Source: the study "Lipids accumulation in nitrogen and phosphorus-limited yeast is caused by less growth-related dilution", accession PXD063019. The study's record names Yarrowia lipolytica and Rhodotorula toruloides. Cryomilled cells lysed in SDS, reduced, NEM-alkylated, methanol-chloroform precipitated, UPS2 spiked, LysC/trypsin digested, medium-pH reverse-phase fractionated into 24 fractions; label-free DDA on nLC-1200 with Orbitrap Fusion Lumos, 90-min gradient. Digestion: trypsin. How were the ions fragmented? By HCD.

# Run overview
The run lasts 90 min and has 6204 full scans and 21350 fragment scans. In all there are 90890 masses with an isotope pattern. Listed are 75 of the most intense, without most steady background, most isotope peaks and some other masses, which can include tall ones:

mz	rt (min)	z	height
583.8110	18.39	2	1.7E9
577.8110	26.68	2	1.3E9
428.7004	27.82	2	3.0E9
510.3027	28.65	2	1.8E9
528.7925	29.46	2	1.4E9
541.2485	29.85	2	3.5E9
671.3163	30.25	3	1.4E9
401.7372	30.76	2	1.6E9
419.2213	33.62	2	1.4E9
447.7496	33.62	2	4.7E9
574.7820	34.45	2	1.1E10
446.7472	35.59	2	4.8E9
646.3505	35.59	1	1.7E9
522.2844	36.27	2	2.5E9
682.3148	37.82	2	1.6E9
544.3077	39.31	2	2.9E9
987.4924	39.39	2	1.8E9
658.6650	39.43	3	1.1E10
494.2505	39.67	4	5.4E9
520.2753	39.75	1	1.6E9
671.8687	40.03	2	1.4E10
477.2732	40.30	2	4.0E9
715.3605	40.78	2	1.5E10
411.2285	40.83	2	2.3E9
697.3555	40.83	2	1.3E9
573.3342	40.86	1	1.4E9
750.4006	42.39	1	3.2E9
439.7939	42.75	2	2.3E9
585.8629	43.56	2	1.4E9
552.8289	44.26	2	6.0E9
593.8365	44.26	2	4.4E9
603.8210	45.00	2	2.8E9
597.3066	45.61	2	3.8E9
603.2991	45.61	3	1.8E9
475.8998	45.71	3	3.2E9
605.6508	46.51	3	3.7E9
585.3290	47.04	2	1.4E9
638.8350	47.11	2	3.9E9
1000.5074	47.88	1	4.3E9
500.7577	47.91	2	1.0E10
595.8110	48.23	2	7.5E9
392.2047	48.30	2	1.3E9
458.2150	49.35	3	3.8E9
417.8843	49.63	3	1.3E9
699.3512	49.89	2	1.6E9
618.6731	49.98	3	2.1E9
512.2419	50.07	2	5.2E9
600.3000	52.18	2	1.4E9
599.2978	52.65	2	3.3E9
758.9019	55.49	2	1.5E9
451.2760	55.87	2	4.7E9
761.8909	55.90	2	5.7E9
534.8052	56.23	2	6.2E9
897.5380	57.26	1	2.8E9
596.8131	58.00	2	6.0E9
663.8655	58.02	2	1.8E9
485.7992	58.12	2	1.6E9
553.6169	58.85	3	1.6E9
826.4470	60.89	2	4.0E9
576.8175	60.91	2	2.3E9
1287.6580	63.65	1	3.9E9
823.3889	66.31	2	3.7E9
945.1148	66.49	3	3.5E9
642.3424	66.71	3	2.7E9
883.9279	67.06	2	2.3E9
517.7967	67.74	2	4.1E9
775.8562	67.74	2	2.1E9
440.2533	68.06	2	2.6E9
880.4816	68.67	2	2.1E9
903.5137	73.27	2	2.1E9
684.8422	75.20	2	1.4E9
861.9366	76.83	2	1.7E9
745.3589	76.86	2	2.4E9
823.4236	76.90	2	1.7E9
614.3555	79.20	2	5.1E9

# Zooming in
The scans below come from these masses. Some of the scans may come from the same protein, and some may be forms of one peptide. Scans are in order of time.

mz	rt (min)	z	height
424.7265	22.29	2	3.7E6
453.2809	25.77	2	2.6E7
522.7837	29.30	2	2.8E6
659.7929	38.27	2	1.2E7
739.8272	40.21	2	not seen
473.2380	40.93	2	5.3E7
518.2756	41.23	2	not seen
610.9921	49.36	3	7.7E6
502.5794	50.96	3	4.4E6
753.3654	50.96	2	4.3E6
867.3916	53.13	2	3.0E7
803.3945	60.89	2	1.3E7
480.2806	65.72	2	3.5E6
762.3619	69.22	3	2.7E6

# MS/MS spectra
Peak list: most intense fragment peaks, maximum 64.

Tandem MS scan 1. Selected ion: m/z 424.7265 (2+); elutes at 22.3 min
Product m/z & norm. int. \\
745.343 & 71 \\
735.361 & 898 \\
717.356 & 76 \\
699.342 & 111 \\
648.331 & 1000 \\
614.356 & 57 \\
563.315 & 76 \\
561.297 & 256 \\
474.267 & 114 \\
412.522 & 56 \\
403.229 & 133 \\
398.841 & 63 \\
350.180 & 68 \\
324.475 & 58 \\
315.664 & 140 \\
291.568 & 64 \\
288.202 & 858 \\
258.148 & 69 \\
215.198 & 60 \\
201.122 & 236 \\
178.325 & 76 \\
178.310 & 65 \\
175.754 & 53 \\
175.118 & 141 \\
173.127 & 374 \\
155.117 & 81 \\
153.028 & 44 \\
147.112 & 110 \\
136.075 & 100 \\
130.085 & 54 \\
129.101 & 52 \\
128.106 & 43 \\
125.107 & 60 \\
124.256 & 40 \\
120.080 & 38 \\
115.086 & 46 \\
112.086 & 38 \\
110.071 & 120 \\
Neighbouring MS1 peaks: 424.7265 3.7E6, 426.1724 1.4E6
Peptide: LSSSADLR, 99%
Assignments:
- imm(R-NH3), 112.086
- a2, 173.127
- y1, 175.118
- b2, 201.122
- y2, 288.202
- y6-H2O++, 315.664
- y3, 403.229
- y4, 474.267
- y5, 561.297
- y6, 648.331
- y7-H2O, 717.356
- y7, 735.361

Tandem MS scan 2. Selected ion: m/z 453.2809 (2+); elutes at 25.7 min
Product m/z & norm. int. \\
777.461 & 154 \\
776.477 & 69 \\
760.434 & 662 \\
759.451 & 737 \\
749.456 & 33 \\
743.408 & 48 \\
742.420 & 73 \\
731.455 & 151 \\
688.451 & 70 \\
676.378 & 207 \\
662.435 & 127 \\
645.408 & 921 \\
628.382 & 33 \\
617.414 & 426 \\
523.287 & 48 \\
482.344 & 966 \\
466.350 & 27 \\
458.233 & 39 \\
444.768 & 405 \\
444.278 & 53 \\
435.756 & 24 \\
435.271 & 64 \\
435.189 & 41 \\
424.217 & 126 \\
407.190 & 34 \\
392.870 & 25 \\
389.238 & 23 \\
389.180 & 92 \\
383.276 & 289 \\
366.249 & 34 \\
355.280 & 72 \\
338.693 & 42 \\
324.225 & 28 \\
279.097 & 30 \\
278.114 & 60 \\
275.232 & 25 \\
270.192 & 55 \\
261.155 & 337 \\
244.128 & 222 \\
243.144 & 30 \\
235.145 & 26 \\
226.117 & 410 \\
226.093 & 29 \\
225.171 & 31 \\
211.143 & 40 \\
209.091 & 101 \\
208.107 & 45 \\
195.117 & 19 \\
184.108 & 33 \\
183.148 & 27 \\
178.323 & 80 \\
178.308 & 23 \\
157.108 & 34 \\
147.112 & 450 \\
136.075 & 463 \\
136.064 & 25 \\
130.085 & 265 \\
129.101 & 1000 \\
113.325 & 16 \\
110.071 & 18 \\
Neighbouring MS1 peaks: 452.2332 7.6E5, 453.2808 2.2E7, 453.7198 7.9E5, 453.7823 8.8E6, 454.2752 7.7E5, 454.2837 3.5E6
Peptide: RLIVYNK, 99%
Assignments:
- y1-H2O, 129.101
- y1-NH3, 130.085
- imm(Y), 136.075
- y1, 147.112
- y2-H2O, 243.144
- y2-NH3, 244.128
- y2, 261.155
- b2, 270.192
- YN internal, 278.114
- a3, 355.280
- b3-NH3, 366.249
- b3, 383.276
- y3-NH3, 407.190
- y3, 424.217
- precursor-H2O++, 444.278
- precursor-NH3++, 444.768
- b4, 482.344
- y4, 523.287
- a5, 617.414
- b5-NH3, 628.382
- b5, 645.408
- a6, 731.455
- b6-NH3, 742.420
- y6, 749.456
- b6, 759.451

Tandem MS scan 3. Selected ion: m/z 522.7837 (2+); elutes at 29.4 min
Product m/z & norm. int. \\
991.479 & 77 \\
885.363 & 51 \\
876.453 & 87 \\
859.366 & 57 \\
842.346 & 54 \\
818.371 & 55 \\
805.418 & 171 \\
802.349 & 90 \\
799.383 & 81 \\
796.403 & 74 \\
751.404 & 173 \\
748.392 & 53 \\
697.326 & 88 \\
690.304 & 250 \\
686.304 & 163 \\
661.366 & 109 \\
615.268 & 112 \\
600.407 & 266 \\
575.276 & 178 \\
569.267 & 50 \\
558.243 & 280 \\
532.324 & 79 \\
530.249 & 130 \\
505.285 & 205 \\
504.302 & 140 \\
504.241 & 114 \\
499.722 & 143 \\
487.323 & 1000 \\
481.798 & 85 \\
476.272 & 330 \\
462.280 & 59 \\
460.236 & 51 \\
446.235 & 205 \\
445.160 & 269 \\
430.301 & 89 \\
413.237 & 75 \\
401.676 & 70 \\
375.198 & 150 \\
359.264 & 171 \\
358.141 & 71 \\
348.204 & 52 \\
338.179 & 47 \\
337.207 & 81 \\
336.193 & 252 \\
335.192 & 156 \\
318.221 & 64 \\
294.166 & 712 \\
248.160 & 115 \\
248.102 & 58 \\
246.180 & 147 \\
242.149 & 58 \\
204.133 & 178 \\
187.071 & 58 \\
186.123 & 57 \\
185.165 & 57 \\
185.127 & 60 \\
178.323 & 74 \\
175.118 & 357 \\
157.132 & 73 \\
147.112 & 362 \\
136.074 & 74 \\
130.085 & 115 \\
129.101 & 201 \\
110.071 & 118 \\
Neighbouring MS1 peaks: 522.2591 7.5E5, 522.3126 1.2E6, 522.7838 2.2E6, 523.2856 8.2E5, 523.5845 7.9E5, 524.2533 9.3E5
Peptide: RHC[Trioxidation]IGALVK, 90%
Assignments:
- imm(H), 110.071
- y1-H2O, 129.101
- y1-NH3, 130.085
- y1, 147.112
- AL-CO internal, 157.132
- AL internal, 185.127
- IGA internal, 242.149
- y2, 246.180
- b2, 294.166
- y3, 359.264
- y4, 430.301
- b3, 445.160
- y5, 487.323
- a4, 530.249
- b4, 558.243
- y6, 600.407
- b5, 615.268
- b6, 686.304
- y7, 751.404
- b7, 799.383

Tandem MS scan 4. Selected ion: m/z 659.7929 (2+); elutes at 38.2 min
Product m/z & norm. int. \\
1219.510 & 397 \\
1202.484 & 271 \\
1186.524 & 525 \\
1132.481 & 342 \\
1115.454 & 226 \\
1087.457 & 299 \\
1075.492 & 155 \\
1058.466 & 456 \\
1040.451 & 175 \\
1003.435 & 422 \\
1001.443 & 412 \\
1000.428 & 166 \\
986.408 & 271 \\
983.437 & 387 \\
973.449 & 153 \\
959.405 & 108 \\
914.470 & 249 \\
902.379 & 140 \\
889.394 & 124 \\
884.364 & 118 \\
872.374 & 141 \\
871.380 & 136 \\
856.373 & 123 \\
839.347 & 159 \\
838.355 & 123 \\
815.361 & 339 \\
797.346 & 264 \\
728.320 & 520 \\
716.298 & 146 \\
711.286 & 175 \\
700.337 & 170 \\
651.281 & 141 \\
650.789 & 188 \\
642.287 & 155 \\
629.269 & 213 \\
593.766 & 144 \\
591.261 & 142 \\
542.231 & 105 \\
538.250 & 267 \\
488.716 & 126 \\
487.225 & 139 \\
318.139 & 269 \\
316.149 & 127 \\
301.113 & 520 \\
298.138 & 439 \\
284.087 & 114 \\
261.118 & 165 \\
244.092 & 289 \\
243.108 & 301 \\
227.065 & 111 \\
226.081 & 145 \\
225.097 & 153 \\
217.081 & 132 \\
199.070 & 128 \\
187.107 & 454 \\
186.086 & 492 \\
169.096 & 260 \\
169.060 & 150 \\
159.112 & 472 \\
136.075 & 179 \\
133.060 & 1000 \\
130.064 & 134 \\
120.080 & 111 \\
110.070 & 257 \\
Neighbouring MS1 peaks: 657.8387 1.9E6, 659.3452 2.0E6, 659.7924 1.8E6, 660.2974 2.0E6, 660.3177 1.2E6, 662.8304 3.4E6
Peptide: no peptide assigned

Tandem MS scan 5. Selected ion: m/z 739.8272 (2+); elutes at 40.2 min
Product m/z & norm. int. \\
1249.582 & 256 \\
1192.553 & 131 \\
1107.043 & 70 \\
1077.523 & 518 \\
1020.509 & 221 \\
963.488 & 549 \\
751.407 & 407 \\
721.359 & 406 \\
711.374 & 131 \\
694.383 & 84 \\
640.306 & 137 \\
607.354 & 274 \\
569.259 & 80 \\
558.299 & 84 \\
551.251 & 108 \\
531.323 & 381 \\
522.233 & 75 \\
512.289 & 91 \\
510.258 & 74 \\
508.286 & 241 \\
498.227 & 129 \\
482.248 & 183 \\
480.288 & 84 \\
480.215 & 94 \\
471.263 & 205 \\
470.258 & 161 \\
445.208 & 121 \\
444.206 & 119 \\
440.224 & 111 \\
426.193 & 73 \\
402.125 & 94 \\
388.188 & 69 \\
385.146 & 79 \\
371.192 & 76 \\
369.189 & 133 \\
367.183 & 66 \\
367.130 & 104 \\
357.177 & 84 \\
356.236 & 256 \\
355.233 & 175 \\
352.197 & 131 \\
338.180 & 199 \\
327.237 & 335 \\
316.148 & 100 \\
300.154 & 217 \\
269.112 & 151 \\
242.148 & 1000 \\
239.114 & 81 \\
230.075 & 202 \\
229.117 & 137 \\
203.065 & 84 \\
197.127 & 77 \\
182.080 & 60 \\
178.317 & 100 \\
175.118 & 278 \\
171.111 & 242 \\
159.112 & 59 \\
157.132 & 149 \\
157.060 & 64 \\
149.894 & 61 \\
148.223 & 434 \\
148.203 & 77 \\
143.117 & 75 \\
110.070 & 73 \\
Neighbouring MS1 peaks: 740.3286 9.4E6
Peptide: NDGDGGPDGYGSIVR, 99%
Assignments:
- y1, 175.118
- b2, 230.075
- b4, 402.125
- y9++, 482.248
- y5, 531.323
- y6, 694.383
- y7, 751.407
- y9, 963.488
- y10, 1020.509
- y11, 1077.523
- y12, 1192.553
- y13, 1249.582

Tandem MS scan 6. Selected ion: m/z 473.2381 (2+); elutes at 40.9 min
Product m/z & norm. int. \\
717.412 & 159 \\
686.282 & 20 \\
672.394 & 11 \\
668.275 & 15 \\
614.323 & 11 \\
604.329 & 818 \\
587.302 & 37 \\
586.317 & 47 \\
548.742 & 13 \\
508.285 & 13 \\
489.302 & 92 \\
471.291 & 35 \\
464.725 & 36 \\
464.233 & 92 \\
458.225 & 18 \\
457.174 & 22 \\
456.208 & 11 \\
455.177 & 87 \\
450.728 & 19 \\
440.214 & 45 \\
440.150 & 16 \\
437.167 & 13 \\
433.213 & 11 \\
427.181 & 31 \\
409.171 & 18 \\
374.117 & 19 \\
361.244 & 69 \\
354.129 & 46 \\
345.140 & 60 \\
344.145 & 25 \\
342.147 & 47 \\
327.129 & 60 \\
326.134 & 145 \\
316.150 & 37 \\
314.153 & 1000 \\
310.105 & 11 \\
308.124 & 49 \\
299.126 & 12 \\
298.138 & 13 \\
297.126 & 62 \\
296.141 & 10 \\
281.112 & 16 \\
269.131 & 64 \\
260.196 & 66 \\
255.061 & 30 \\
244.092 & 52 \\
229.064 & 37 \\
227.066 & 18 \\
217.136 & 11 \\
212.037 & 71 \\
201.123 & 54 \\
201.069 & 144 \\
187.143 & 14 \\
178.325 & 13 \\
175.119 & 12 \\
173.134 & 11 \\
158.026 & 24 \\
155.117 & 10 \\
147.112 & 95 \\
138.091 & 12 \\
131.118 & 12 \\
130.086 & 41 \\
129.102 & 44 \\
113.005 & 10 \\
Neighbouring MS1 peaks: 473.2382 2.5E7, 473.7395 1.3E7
Peptide: C[Nethylmaleimide]IDQTLK, 99%
Assignments:
- y1-H2O, 129.102
- y1-NH3, 130.086
- y1, 147.112
- a1, 201.069
- DQ internal, 244.092
- y2, 260.196
- a2, 314.153
- DQT-H2O internal, 327.129
- b2, 342.147
- DQT internal, 345.140
- y3, 361.244
- b3, 457.174
- IDQT internal, 458.225
- precursor-H2O++, 464.233
- precursor-NH3++, 464.725
- y4-H2O, 471.291
- y4, 489.302
- y5-H2O, 586.317
- y5-NH3, 587.302
- y5, 604.329
- b5-H2O, 668.275
- b5, 686.282
- y6, 717.412

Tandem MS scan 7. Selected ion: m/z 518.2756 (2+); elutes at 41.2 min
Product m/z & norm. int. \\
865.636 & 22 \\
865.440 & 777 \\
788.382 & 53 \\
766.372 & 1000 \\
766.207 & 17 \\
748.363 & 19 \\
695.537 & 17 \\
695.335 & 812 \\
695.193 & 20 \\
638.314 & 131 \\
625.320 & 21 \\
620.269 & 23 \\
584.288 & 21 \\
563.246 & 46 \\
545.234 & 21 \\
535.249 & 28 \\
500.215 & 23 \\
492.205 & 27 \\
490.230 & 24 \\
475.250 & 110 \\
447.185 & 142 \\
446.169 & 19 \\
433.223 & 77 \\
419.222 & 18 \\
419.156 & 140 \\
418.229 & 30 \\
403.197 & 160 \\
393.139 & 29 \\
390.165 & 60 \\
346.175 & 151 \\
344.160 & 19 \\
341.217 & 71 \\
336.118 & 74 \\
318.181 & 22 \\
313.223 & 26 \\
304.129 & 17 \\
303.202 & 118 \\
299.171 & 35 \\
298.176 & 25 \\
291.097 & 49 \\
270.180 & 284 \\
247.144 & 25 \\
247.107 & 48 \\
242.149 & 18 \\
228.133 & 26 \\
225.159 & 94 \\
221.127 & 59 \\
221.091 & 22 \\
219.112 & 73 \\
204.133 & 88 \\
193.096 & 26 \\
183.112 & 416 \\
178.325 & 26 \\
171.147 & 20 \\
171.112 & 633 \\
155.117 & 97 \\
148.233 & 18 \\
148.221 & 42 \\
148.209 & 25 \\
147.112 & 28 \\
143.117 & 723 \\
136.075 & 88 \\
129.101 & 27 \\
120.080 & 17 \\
Peptide: AVVAGYGDVGK, 99%
Assignments:
- y1-H2O, 129.101
- imm(Y), 136.075
- a2, 143.117
- y1, 147.112
- b2, 171.112
- GY-CO internal, 193.096
- y2, 204.133
- GY internal, 221.091
- VAG internal, 228.133
- b3, 270.180
- y3, 303.202
- a4, 313.223
- YGD internal, 336.118
- b4, 341.217
- GYGD internal, 393.139
- y4, 418.229
- y9++, 433.223
- y5, 475.250
- y6, 638.314
- y7, 695.335
- y8-H2O, 748.363
- y8, 766.372
- y9, 865.440

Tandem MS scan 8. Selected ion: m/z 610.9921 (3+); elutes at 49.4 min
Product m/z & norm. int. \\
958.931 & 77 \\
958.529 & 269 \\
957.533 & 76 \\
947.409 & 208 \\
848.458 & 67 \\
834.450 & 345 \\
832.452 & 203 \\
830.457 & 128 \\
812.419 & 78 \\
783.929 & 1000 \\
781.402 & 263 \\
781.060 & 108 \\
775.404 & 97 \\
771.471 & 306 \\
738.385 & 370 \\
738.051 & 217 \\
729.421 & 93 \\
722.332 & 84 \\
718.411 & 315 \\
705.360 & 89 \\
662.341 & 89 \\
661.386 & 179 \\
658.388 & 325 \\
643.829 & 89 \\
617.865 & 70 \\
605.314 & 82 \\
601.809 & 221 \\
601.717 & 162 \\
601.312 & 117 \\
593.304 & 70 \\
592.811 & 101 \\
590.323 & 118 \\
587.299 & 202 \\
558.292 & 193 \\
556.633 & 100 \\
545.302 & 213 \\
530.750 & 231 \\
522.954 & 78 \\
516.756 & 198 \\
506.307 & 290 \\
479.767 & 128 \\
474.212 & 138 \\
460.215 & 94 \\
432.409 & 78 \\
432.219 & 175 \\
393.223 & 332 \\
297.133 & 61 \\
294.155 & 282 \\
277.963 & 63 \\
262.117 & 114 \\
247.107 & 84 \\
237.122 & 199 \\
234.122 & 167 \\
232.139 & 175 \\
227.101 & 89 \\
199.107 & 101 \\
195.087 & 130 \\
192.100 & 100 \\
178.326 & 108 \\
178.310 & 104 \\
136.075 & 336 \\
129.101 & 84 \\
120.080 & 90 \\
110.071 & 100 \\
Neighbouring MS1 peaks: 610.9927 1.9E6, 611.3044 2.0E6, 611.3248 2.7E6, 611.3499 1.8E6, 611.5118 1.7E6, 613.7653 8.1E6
Peptide: YTMNSGRHIILLAEGR, 99%
Assignments:
- imm(H), 110.071
- imm(Y), 136.075
- y2, 232.139
- a2, 237.122
- b2-H2O, 247.107
- y4, 432.219
- b8++, 474.212
- y14+++, 522.954
- b9++, 530.750
- y5, 545.302
- y15+++, 556.633
- b10++, 587.299
- precursor-NH3+++, 605.314
- y11++, 617.865
- b11++, 643.829
- y6, 658.388
- y12++, 661.386
- y13++, 718.411
- y7, 771.471
- y14-NH3++, 775.404
- y14++, 783.929
- y15++, 834.450
- b8, 947.409

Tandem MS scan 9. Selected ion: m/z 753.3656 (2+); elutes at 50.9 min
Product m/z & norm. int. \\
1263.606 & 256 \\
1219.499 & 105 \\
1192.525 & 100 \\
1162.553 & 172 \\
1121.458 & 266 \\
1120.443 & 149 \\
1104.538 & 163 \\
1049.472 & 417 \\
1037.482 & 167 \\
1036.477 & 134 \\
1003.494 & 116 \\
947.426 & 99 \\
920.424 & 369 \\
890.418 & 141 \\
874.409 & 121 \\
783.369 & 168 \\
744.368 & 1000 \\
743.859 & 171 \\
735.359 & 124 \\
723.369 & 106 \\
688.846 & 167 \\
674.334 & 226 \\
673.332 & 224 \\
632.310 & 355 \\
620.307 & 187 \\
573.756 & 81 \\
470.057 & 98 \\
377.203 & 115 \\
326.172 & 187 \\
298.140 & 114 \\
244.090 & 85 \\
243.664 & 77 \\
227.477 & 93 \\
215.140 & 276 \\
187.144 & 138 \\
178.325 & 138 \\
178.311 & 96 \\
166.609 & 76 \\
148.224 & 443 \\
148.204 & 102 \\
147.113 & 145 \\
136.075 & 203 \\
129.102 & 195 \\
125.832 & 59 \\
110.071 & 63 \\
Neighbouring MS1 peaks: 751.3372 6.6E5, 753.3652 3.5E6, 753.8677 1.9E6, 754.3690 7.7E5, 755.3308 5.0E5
Peptide: ELTIEHYGWTEK, 99%
Assignments:
- imm(H), 110.071
- y1-H2O, 129.102
- imm(Y), 136.075
- y1, 147.113
- a2, 215.140
- b3-H2O, 326.172
- y3, 377.203
- y5, 620.307
- y10++, 632.310
- y11++, 688.846
- b6, 723.369
- precursor-H2O++, 744.368
- y6, 783.369
- y7, 920.424
- y8, 1049.472
- y9, 1162.553
- y10, 1263.606

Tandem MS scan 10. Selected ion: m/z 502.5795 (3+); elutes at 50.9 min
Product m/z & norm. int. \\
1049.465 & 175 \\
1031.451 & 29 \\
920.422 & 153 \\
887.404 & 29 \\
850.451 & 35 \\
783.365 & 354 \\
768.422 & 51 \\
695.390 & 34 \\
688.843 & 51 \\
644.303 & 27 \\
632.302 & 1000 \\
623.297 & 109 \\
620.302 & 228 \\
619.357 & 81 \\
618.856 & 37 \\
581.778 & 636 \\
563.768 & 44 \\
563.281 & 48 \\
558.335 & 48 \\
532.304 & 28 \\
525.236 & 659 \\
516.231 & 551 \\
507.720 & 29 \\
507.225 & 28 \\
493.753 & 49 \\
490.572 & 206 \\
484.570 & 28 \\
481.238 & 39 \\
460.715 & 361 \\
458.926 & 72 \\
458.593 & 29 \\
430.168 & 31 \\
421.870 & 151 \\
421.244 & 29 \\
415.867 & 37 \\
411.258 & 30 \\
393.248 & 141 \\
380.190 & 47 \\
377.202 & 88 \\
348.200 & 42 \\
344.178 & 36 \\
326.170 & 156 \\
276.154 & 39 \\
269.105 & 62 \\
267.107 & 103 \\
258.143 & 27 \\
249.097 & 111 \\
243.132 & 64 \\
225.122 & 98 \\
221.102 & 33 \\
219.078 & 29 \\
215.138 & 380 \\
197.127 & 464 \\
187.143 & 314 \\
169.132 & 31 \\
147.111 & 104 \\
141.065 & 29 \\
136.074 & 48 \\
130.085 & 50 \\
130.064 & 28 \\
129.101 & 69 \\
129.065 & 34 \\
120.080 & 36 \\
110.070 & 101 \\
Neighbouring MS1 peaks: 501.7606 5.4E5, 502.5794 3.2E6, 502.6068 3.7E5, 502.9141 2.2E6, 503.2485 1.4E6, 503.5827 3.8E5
Same neutral mass as scan 9, at another charge and at about the same time. Recurring here: scan 9's y1, y3, y5, y6, y7, y8, y10++ and y11++.
Peptide: ELTIEHYGWTEK, 99%
Assignments:
- imm(H), 110.070
- y1-H2O, 129.101
- y1-NH3, 130.085
- imm(Y), 136.074
- y1, 147.111
- a2, 215.138
- b2-H2O, 225.122
- b2, 243.132
- EH-H2O internal, 249.097
- y2-H2O, 258.143
- EH internal, 267.107
- y2, 276.154
- b3-H2O, 326.170
- b3, 344.178
- y3, 377.202
- IEH internal, 380.190
- y10+++, 421.870
- EHY internal, 430.168
- y7++, 460.715
- TIEH internal, 481.238
- y8-H2O++, 516.231
- y8++, 525.236
- y4, 563.281
- y9++, 581.778
- y5, 620.302
- y10-H2O++, 623.297
- y10++, 632.302
- y11++, 688.843
- y6, 783.365
- y7, 920.422
- y8-H2O, 1031.451
- y8, 1049.465

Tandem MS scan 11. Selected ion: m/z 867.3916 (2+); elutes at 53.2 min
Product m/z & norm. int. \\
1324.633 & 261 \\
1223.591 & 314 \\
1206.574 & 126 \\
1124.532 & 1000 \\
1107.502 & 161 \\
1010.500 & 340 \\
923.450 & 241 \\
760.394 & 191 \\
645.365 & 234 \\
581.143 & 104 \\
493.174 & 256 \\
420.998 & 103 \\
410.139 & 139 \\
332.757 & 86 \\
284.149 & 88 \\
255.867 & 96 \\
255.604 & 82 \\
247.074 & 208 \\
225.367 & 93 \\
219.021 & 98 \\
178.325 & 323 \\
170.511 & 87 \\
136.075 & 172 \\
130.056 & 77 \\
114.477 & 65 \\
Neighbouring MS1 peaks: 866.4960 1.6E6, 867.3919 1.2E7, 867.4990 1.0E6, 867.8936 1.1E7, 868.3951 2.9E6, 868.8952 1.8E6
Peptide: MDYTVNSYDGNSLVR, 99%
Assignments:
- imm(Y), 136.075
- b2, 247.074
- b3, 410.139
- b4-H2O, 493.174
- y6, 645.365
- y7, 760.394
- y8, 923.450
- y9, 1010.500
- y10-NH3, 1107.502
- y10, 1124.532
- y11-NH3, 1206.574
- y11, 1223.591
- y12, 1324.633

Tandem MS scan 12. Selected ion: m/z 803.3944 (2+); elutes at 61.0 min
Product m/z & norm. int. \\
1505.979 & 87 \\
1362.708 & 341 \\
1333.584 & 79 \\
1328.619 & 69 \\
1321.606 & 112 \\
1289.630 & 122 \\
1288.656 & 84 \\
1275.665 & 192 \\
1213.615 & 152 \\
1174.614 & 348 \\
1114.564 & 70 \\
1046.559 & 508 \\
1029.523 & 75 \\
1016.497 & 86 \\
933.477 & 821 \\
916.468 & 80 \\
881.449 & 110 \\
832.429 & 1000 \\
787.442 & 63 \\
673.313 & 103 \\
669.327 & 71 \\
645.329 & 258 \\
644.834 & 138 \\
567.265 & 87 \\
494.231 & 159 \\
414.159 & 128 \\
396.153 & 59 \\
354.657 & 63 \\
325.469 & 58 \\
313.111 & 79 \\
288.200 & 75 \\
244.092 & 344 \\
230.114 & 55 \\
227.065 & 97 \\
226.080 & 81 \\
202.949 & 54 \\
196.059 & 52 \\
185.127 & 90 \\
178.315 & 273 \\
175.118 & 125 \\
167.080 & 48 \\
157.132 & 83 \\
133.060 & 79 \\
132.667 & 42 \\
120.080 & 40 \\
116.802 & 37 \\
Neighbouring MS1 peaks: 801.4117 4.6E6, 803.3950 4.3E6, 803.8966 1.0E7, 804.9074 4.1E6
Peptide: DQSTQITPLQGFDR, 99%
Assignments:
- imm(F), 120.080
- y1, 175.118
- b2-H2O, 226.080
- b2-NH3, 227.065
- TQ internal, 230.114
- b2, 244.092
- b3-H2O, 313.111
- b4-H2O, 414.159
- y4, 494.231
- b6, 673.313
- y7, 832.429
- y8, 933.477
- y9, 1046.559
- y10, 1174.614
- y11, 1275.665
- y12, 1362.708

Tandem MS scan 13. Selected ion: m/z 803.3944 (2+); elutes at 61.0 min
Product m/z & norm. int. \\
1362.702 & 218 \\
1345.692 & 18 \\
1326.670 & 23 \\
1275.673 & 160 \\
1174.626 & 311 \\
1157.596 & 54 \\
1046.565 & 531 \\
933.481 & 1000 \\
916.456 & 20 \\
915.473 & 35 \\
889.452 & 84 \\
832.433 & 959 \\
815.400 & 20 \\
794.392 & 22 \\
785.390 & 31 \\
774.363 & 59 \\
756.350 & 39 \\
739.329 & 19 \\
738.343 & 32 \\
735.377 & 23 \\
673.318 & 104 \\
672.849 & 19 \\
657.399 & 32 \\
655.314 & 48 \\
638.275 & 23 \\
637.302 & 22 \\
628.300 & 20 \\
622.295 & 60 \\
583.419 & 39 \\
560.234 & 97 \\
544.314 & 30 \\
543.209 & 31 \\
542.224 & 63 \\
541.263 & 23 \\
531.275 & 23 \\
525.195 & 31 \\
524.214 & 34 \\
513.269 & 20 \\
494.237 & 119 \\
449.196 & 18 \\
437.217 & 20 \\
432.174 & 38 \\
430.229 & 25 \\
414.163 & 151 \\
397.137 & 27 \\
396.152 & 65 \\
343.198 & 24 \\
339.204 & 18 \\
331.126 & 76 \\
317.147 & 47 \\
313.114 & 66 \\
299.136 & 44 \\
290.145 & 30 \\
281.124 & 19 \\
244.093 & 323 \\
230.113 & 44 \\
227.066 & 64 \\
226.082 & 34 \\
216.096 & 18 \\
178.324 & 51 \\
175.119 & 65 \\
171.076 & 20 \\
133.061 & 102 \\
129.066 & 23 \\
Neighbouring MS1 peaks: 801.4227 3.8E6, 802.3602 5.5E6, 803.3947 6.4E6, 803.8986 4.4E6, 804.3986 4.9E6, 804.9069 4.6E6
Same precursor as scan 12 and at about the same time. The peaks in common include scan 12's y1, y4, y7, y8, y9, y10, y11 and y12.
Peptide: DQSTQITPLQGFDR, 99%
Assignments:
- y1, 175.119
- a2, 216.096
- b2-H2O, 226.082
- b2-NH3, 227.066
- TQ internal, 230.113
- b2, 244.093
- y2, 290.145
- QST-H2O internal, 299.136
- b3-H2O, 313.114
- QST internal, 317.147
- b3, 331.126
- PLQ internal, 339.204
- TQI internal, 343.198
- b4-H2O, 414.163
- STQI internal, 430.229
- b4, 432.174
- y3, 437.217
- y4, 494.237
- b5-H2O, 542.224
- b5-NH3, 543.209
- b5, 560.234
- y5, 622.295
- b6-H2O, 655.314
- y12-H2O++, 672.849
- b6, 673.318
- y6, 735.377
- b7-H2O, 756.350
- b7, 774.363
- precursor-H2O++, 794.392
- y7-NH3, 815.400
- y7, 832.433
- y8-H2O, 915.473
- y8-NH3, 916.456
- y8, 933.481
- y9, 1046.565
- y10-NH3, 1157.596
- y10, 1174.626
- y11, 1275.673
- y12-NH3, 1345.692
- y12, 1362.702

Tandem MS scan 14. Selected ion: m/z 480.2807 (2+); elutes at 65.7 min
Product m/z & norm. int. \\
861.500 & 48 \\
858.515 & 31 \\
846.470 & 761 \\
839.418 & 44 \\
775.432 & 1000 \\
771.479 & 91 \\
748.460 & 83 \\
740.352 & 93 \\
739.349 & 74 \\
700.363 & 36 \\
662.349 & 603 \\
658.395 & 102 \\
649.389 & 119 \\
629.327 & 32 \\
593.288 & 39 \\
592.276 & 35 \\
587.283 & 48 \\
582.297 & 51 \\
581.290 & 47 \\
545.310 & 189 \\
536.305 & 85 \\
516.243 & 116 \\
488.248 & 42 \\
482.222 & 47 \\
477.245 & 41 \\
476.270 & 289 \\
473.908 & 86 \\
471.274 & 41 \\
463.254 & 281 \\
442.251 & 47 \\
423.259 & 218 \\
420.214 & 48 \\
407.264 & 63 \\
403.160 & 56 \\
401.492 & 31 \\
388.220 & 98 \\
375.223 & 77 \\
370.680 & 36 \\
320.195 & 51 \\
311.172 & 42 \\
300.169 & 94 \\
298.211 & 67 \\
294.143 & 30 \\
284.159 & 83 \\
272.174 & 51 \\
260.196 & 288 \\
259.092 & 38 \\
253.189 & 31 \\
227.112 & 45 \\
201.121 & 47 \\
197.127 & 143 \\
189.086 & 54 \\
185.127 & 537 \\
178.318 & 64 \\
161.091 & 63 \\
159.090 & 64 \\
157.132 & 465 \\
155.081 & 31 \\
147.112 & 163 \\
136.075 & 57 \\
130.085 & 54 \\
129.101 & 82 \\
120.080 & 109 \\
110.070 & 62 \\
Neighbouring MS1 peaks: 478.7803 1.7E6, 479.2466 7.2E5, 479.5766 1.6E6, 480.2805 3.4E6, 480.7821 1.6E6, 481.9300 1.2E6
Peptide: IALWTDIK, 99%
Assignments:
- y1-H2O, 129.101
- y1-NH3, 130.085
- y1, 147.112
- a2, 157.132
- imm(W), 159.090
- b2, 185.127
- y2, 260.196
- LW-CO internal, 272.174
- b3, 298.211
- LW internal, 300.169
- y3, 375.223
- y6++, 388.220
- WTD internal, 403.160
- precursor-H2O++, 471.274
- y4, 476.270
- LWTD internal, 516.243
- y5, 662.349
- b6, 700.363
- y6, 775.432
- y7, 846.470

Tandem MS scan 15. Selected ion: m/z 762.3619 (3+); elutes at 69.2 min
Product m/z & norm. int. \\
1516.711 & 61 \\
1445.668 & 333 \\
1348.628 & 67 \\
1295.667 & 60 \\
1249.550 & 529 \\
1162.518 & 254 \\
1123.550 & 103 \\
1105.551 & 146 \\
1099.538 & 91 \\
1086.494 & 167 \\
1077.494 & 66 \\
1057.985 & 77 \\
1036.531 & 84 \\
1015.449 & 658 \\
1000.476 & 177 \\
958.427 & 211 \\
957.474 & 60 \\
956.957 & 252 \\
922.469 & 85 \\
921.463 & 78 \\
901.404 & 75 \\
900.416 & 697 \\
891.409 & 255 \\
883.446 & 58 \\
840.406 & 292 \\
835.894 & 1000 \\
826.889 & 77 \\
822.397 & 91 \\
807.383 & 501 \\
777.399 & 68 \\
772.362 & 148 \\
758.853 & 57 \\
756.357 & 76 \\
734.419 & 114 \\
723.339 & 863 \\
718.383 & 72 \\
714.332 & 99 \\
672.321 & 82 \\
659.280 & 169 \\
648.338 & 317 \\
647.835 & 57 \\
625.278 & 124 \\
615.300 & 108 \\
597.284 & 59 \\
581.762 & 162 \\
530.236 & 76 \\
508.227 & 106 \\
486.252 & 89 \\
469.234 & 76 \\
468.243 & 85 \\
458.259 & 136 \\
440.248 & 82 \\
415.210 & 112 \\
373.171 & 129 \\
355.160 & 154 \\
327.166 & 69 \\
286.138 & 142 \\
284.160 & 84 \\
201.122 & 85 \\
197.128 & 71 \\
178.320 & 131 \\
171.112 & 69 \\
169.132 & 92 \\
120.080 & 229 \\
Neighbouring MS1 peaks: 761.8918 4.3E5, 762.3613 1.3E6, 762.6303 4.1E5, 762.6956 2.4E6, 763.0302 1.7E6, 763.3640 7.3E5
Peptide: LGDSLEGPAPVSFGGEIEDHMK, 99%
Assignments:
- imm(F), 120.080
- PV-CO internal, 169.132
- b2, 171.112
- PV internal, 197.128
- SL internal, 201.122
- PVS internal, 284.160
- b3, 286.138
- b4-H2O, 355.160
- b4, 373.171
- y3, 415.210
- a5, 458.259
- b5-H2O, 468.243
- b5, 486.252
- y9++, 508.227
- y4, 530.236
- y10++, 581.762
- b6-H2O, 597.284
- b6, 615.300
- y11++, 625.278
- y5, 659.280
- b7, 672.321
- y13-H2O++, 714.332
- y13++, 723.339
- precursor-H2O+++, 756.357
- y14++, 758.853
- y6, 772.362
- y15++, 807.383
- b9-H2O, 822.397
- y16-H2O++, 826.889
- y16++, 835.894
- b9, 840.406
- y17-H2O++, 891.409
- y17++, 900.416
- y7, 901.404
- y18++, 956.957
- y8, 958.427
- y19++, 1000.476
- y9, 1015.449
- b11, 1036.531
- y20++, 1057.985
- y21-H2O++, 1077.494
- y21++, 1086.494
- b12-H2O, 1105.551
- b12, 1123.550
- y10, 1162.518
- y11, 1249.550
- y12, 1348.628
- y13, 1445.668
- y14, 1516.711

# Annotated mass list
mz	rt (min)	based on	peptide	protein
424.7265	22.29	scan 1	LSSSADLR	CP-type G domain-containing protein (A0A0K3C784)
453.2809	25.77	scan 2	RLIVYNK	CP-type G domain-containing protein (A0A0K3C784)
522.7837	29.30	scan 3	RHC[Trioxidation]IGALVK	Long-chain-alcohol oxidase (A0A0K3CSI3)
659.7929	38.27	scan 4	unlabelled	-
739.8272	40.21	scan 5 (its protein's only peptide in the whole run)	NDGDGGPDGYGSIVR	FGENESH: predicted gene_10.64 protein (A0A0K3CQA6) (rests on one peptide)
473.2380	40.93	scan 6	C[Nethylmaleimide]IDQTLK	Adenosylhomocysteinase (A0A2T0AD12)
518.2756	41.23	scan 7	AVVAGYGDVGK	Adenosylhomocysteinase (A0A2T0AD12)
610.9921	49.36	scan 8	YTMNSGRHIILLAEGR	Adenosylhomocysteinase (A0A2T0AD12)
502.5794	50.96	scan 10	ELTIEHYGWTEK	2-oxoglutarate dehydrogenase, mitochondrial (A0A2T0A1L1)
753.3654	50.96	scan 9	ELTIEHYGWTEK	2-oxoglutarate dehydrogenase, mitochondrial (A0A2T0A1L1)
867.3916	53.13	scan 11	MDYTVNSYDGNSLVR	Long-chain-alcohol oxidase (A0A0K3CSI3)
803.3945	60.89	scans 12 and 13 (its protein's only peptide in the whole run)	DQSTQITPLQGFDR	DUF2407 C-terminal domain-domain containing protein (A0A2T0A6J6) (rests on one peptide)
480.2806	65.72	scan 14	IALWTDIK	Adenosylhomocysteinase (A0A2T0AD12)
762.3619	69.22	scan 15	LGDSLEGPAPVSFGGEIEDHMK	2-oxoglutarate dehydrogenase, mitochondrial (A0A2T0A1L1)

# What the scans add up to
- Scans 1 and 2: 2 peptides of CP-type G domain-containing protein (FGENESH: predicted gene_1.161, A0A0K3C784). These scans cover residues 82-88 and 478-485 of its 547 residues.
- Scans 3 and 11: 2 peptides of Long-chain-alcohol oxidase (FGENESH: predicted gene_12.167, A0A0K3CSI3). These scans cover residues 417-425 and 568-582 of its 721 residues.
- Scans 6, 7, 8 and 14: 4 peptides of Adenosylhomocysteinase (AAT19DRAFT_12912, A0A2T0AD12). These scans cover residues 109-115, 214-224, 339-354 and 381-388 of its 443 residues.
- Scans 9, 10 and 15: 2 peptides of 2-oxoglutarate dehydrogenase, mitochondrial (AAT19DRAFT_10007, A0A2T0A1L1). These scans cover residues 96-117 and 152-163 of its 1020 residues.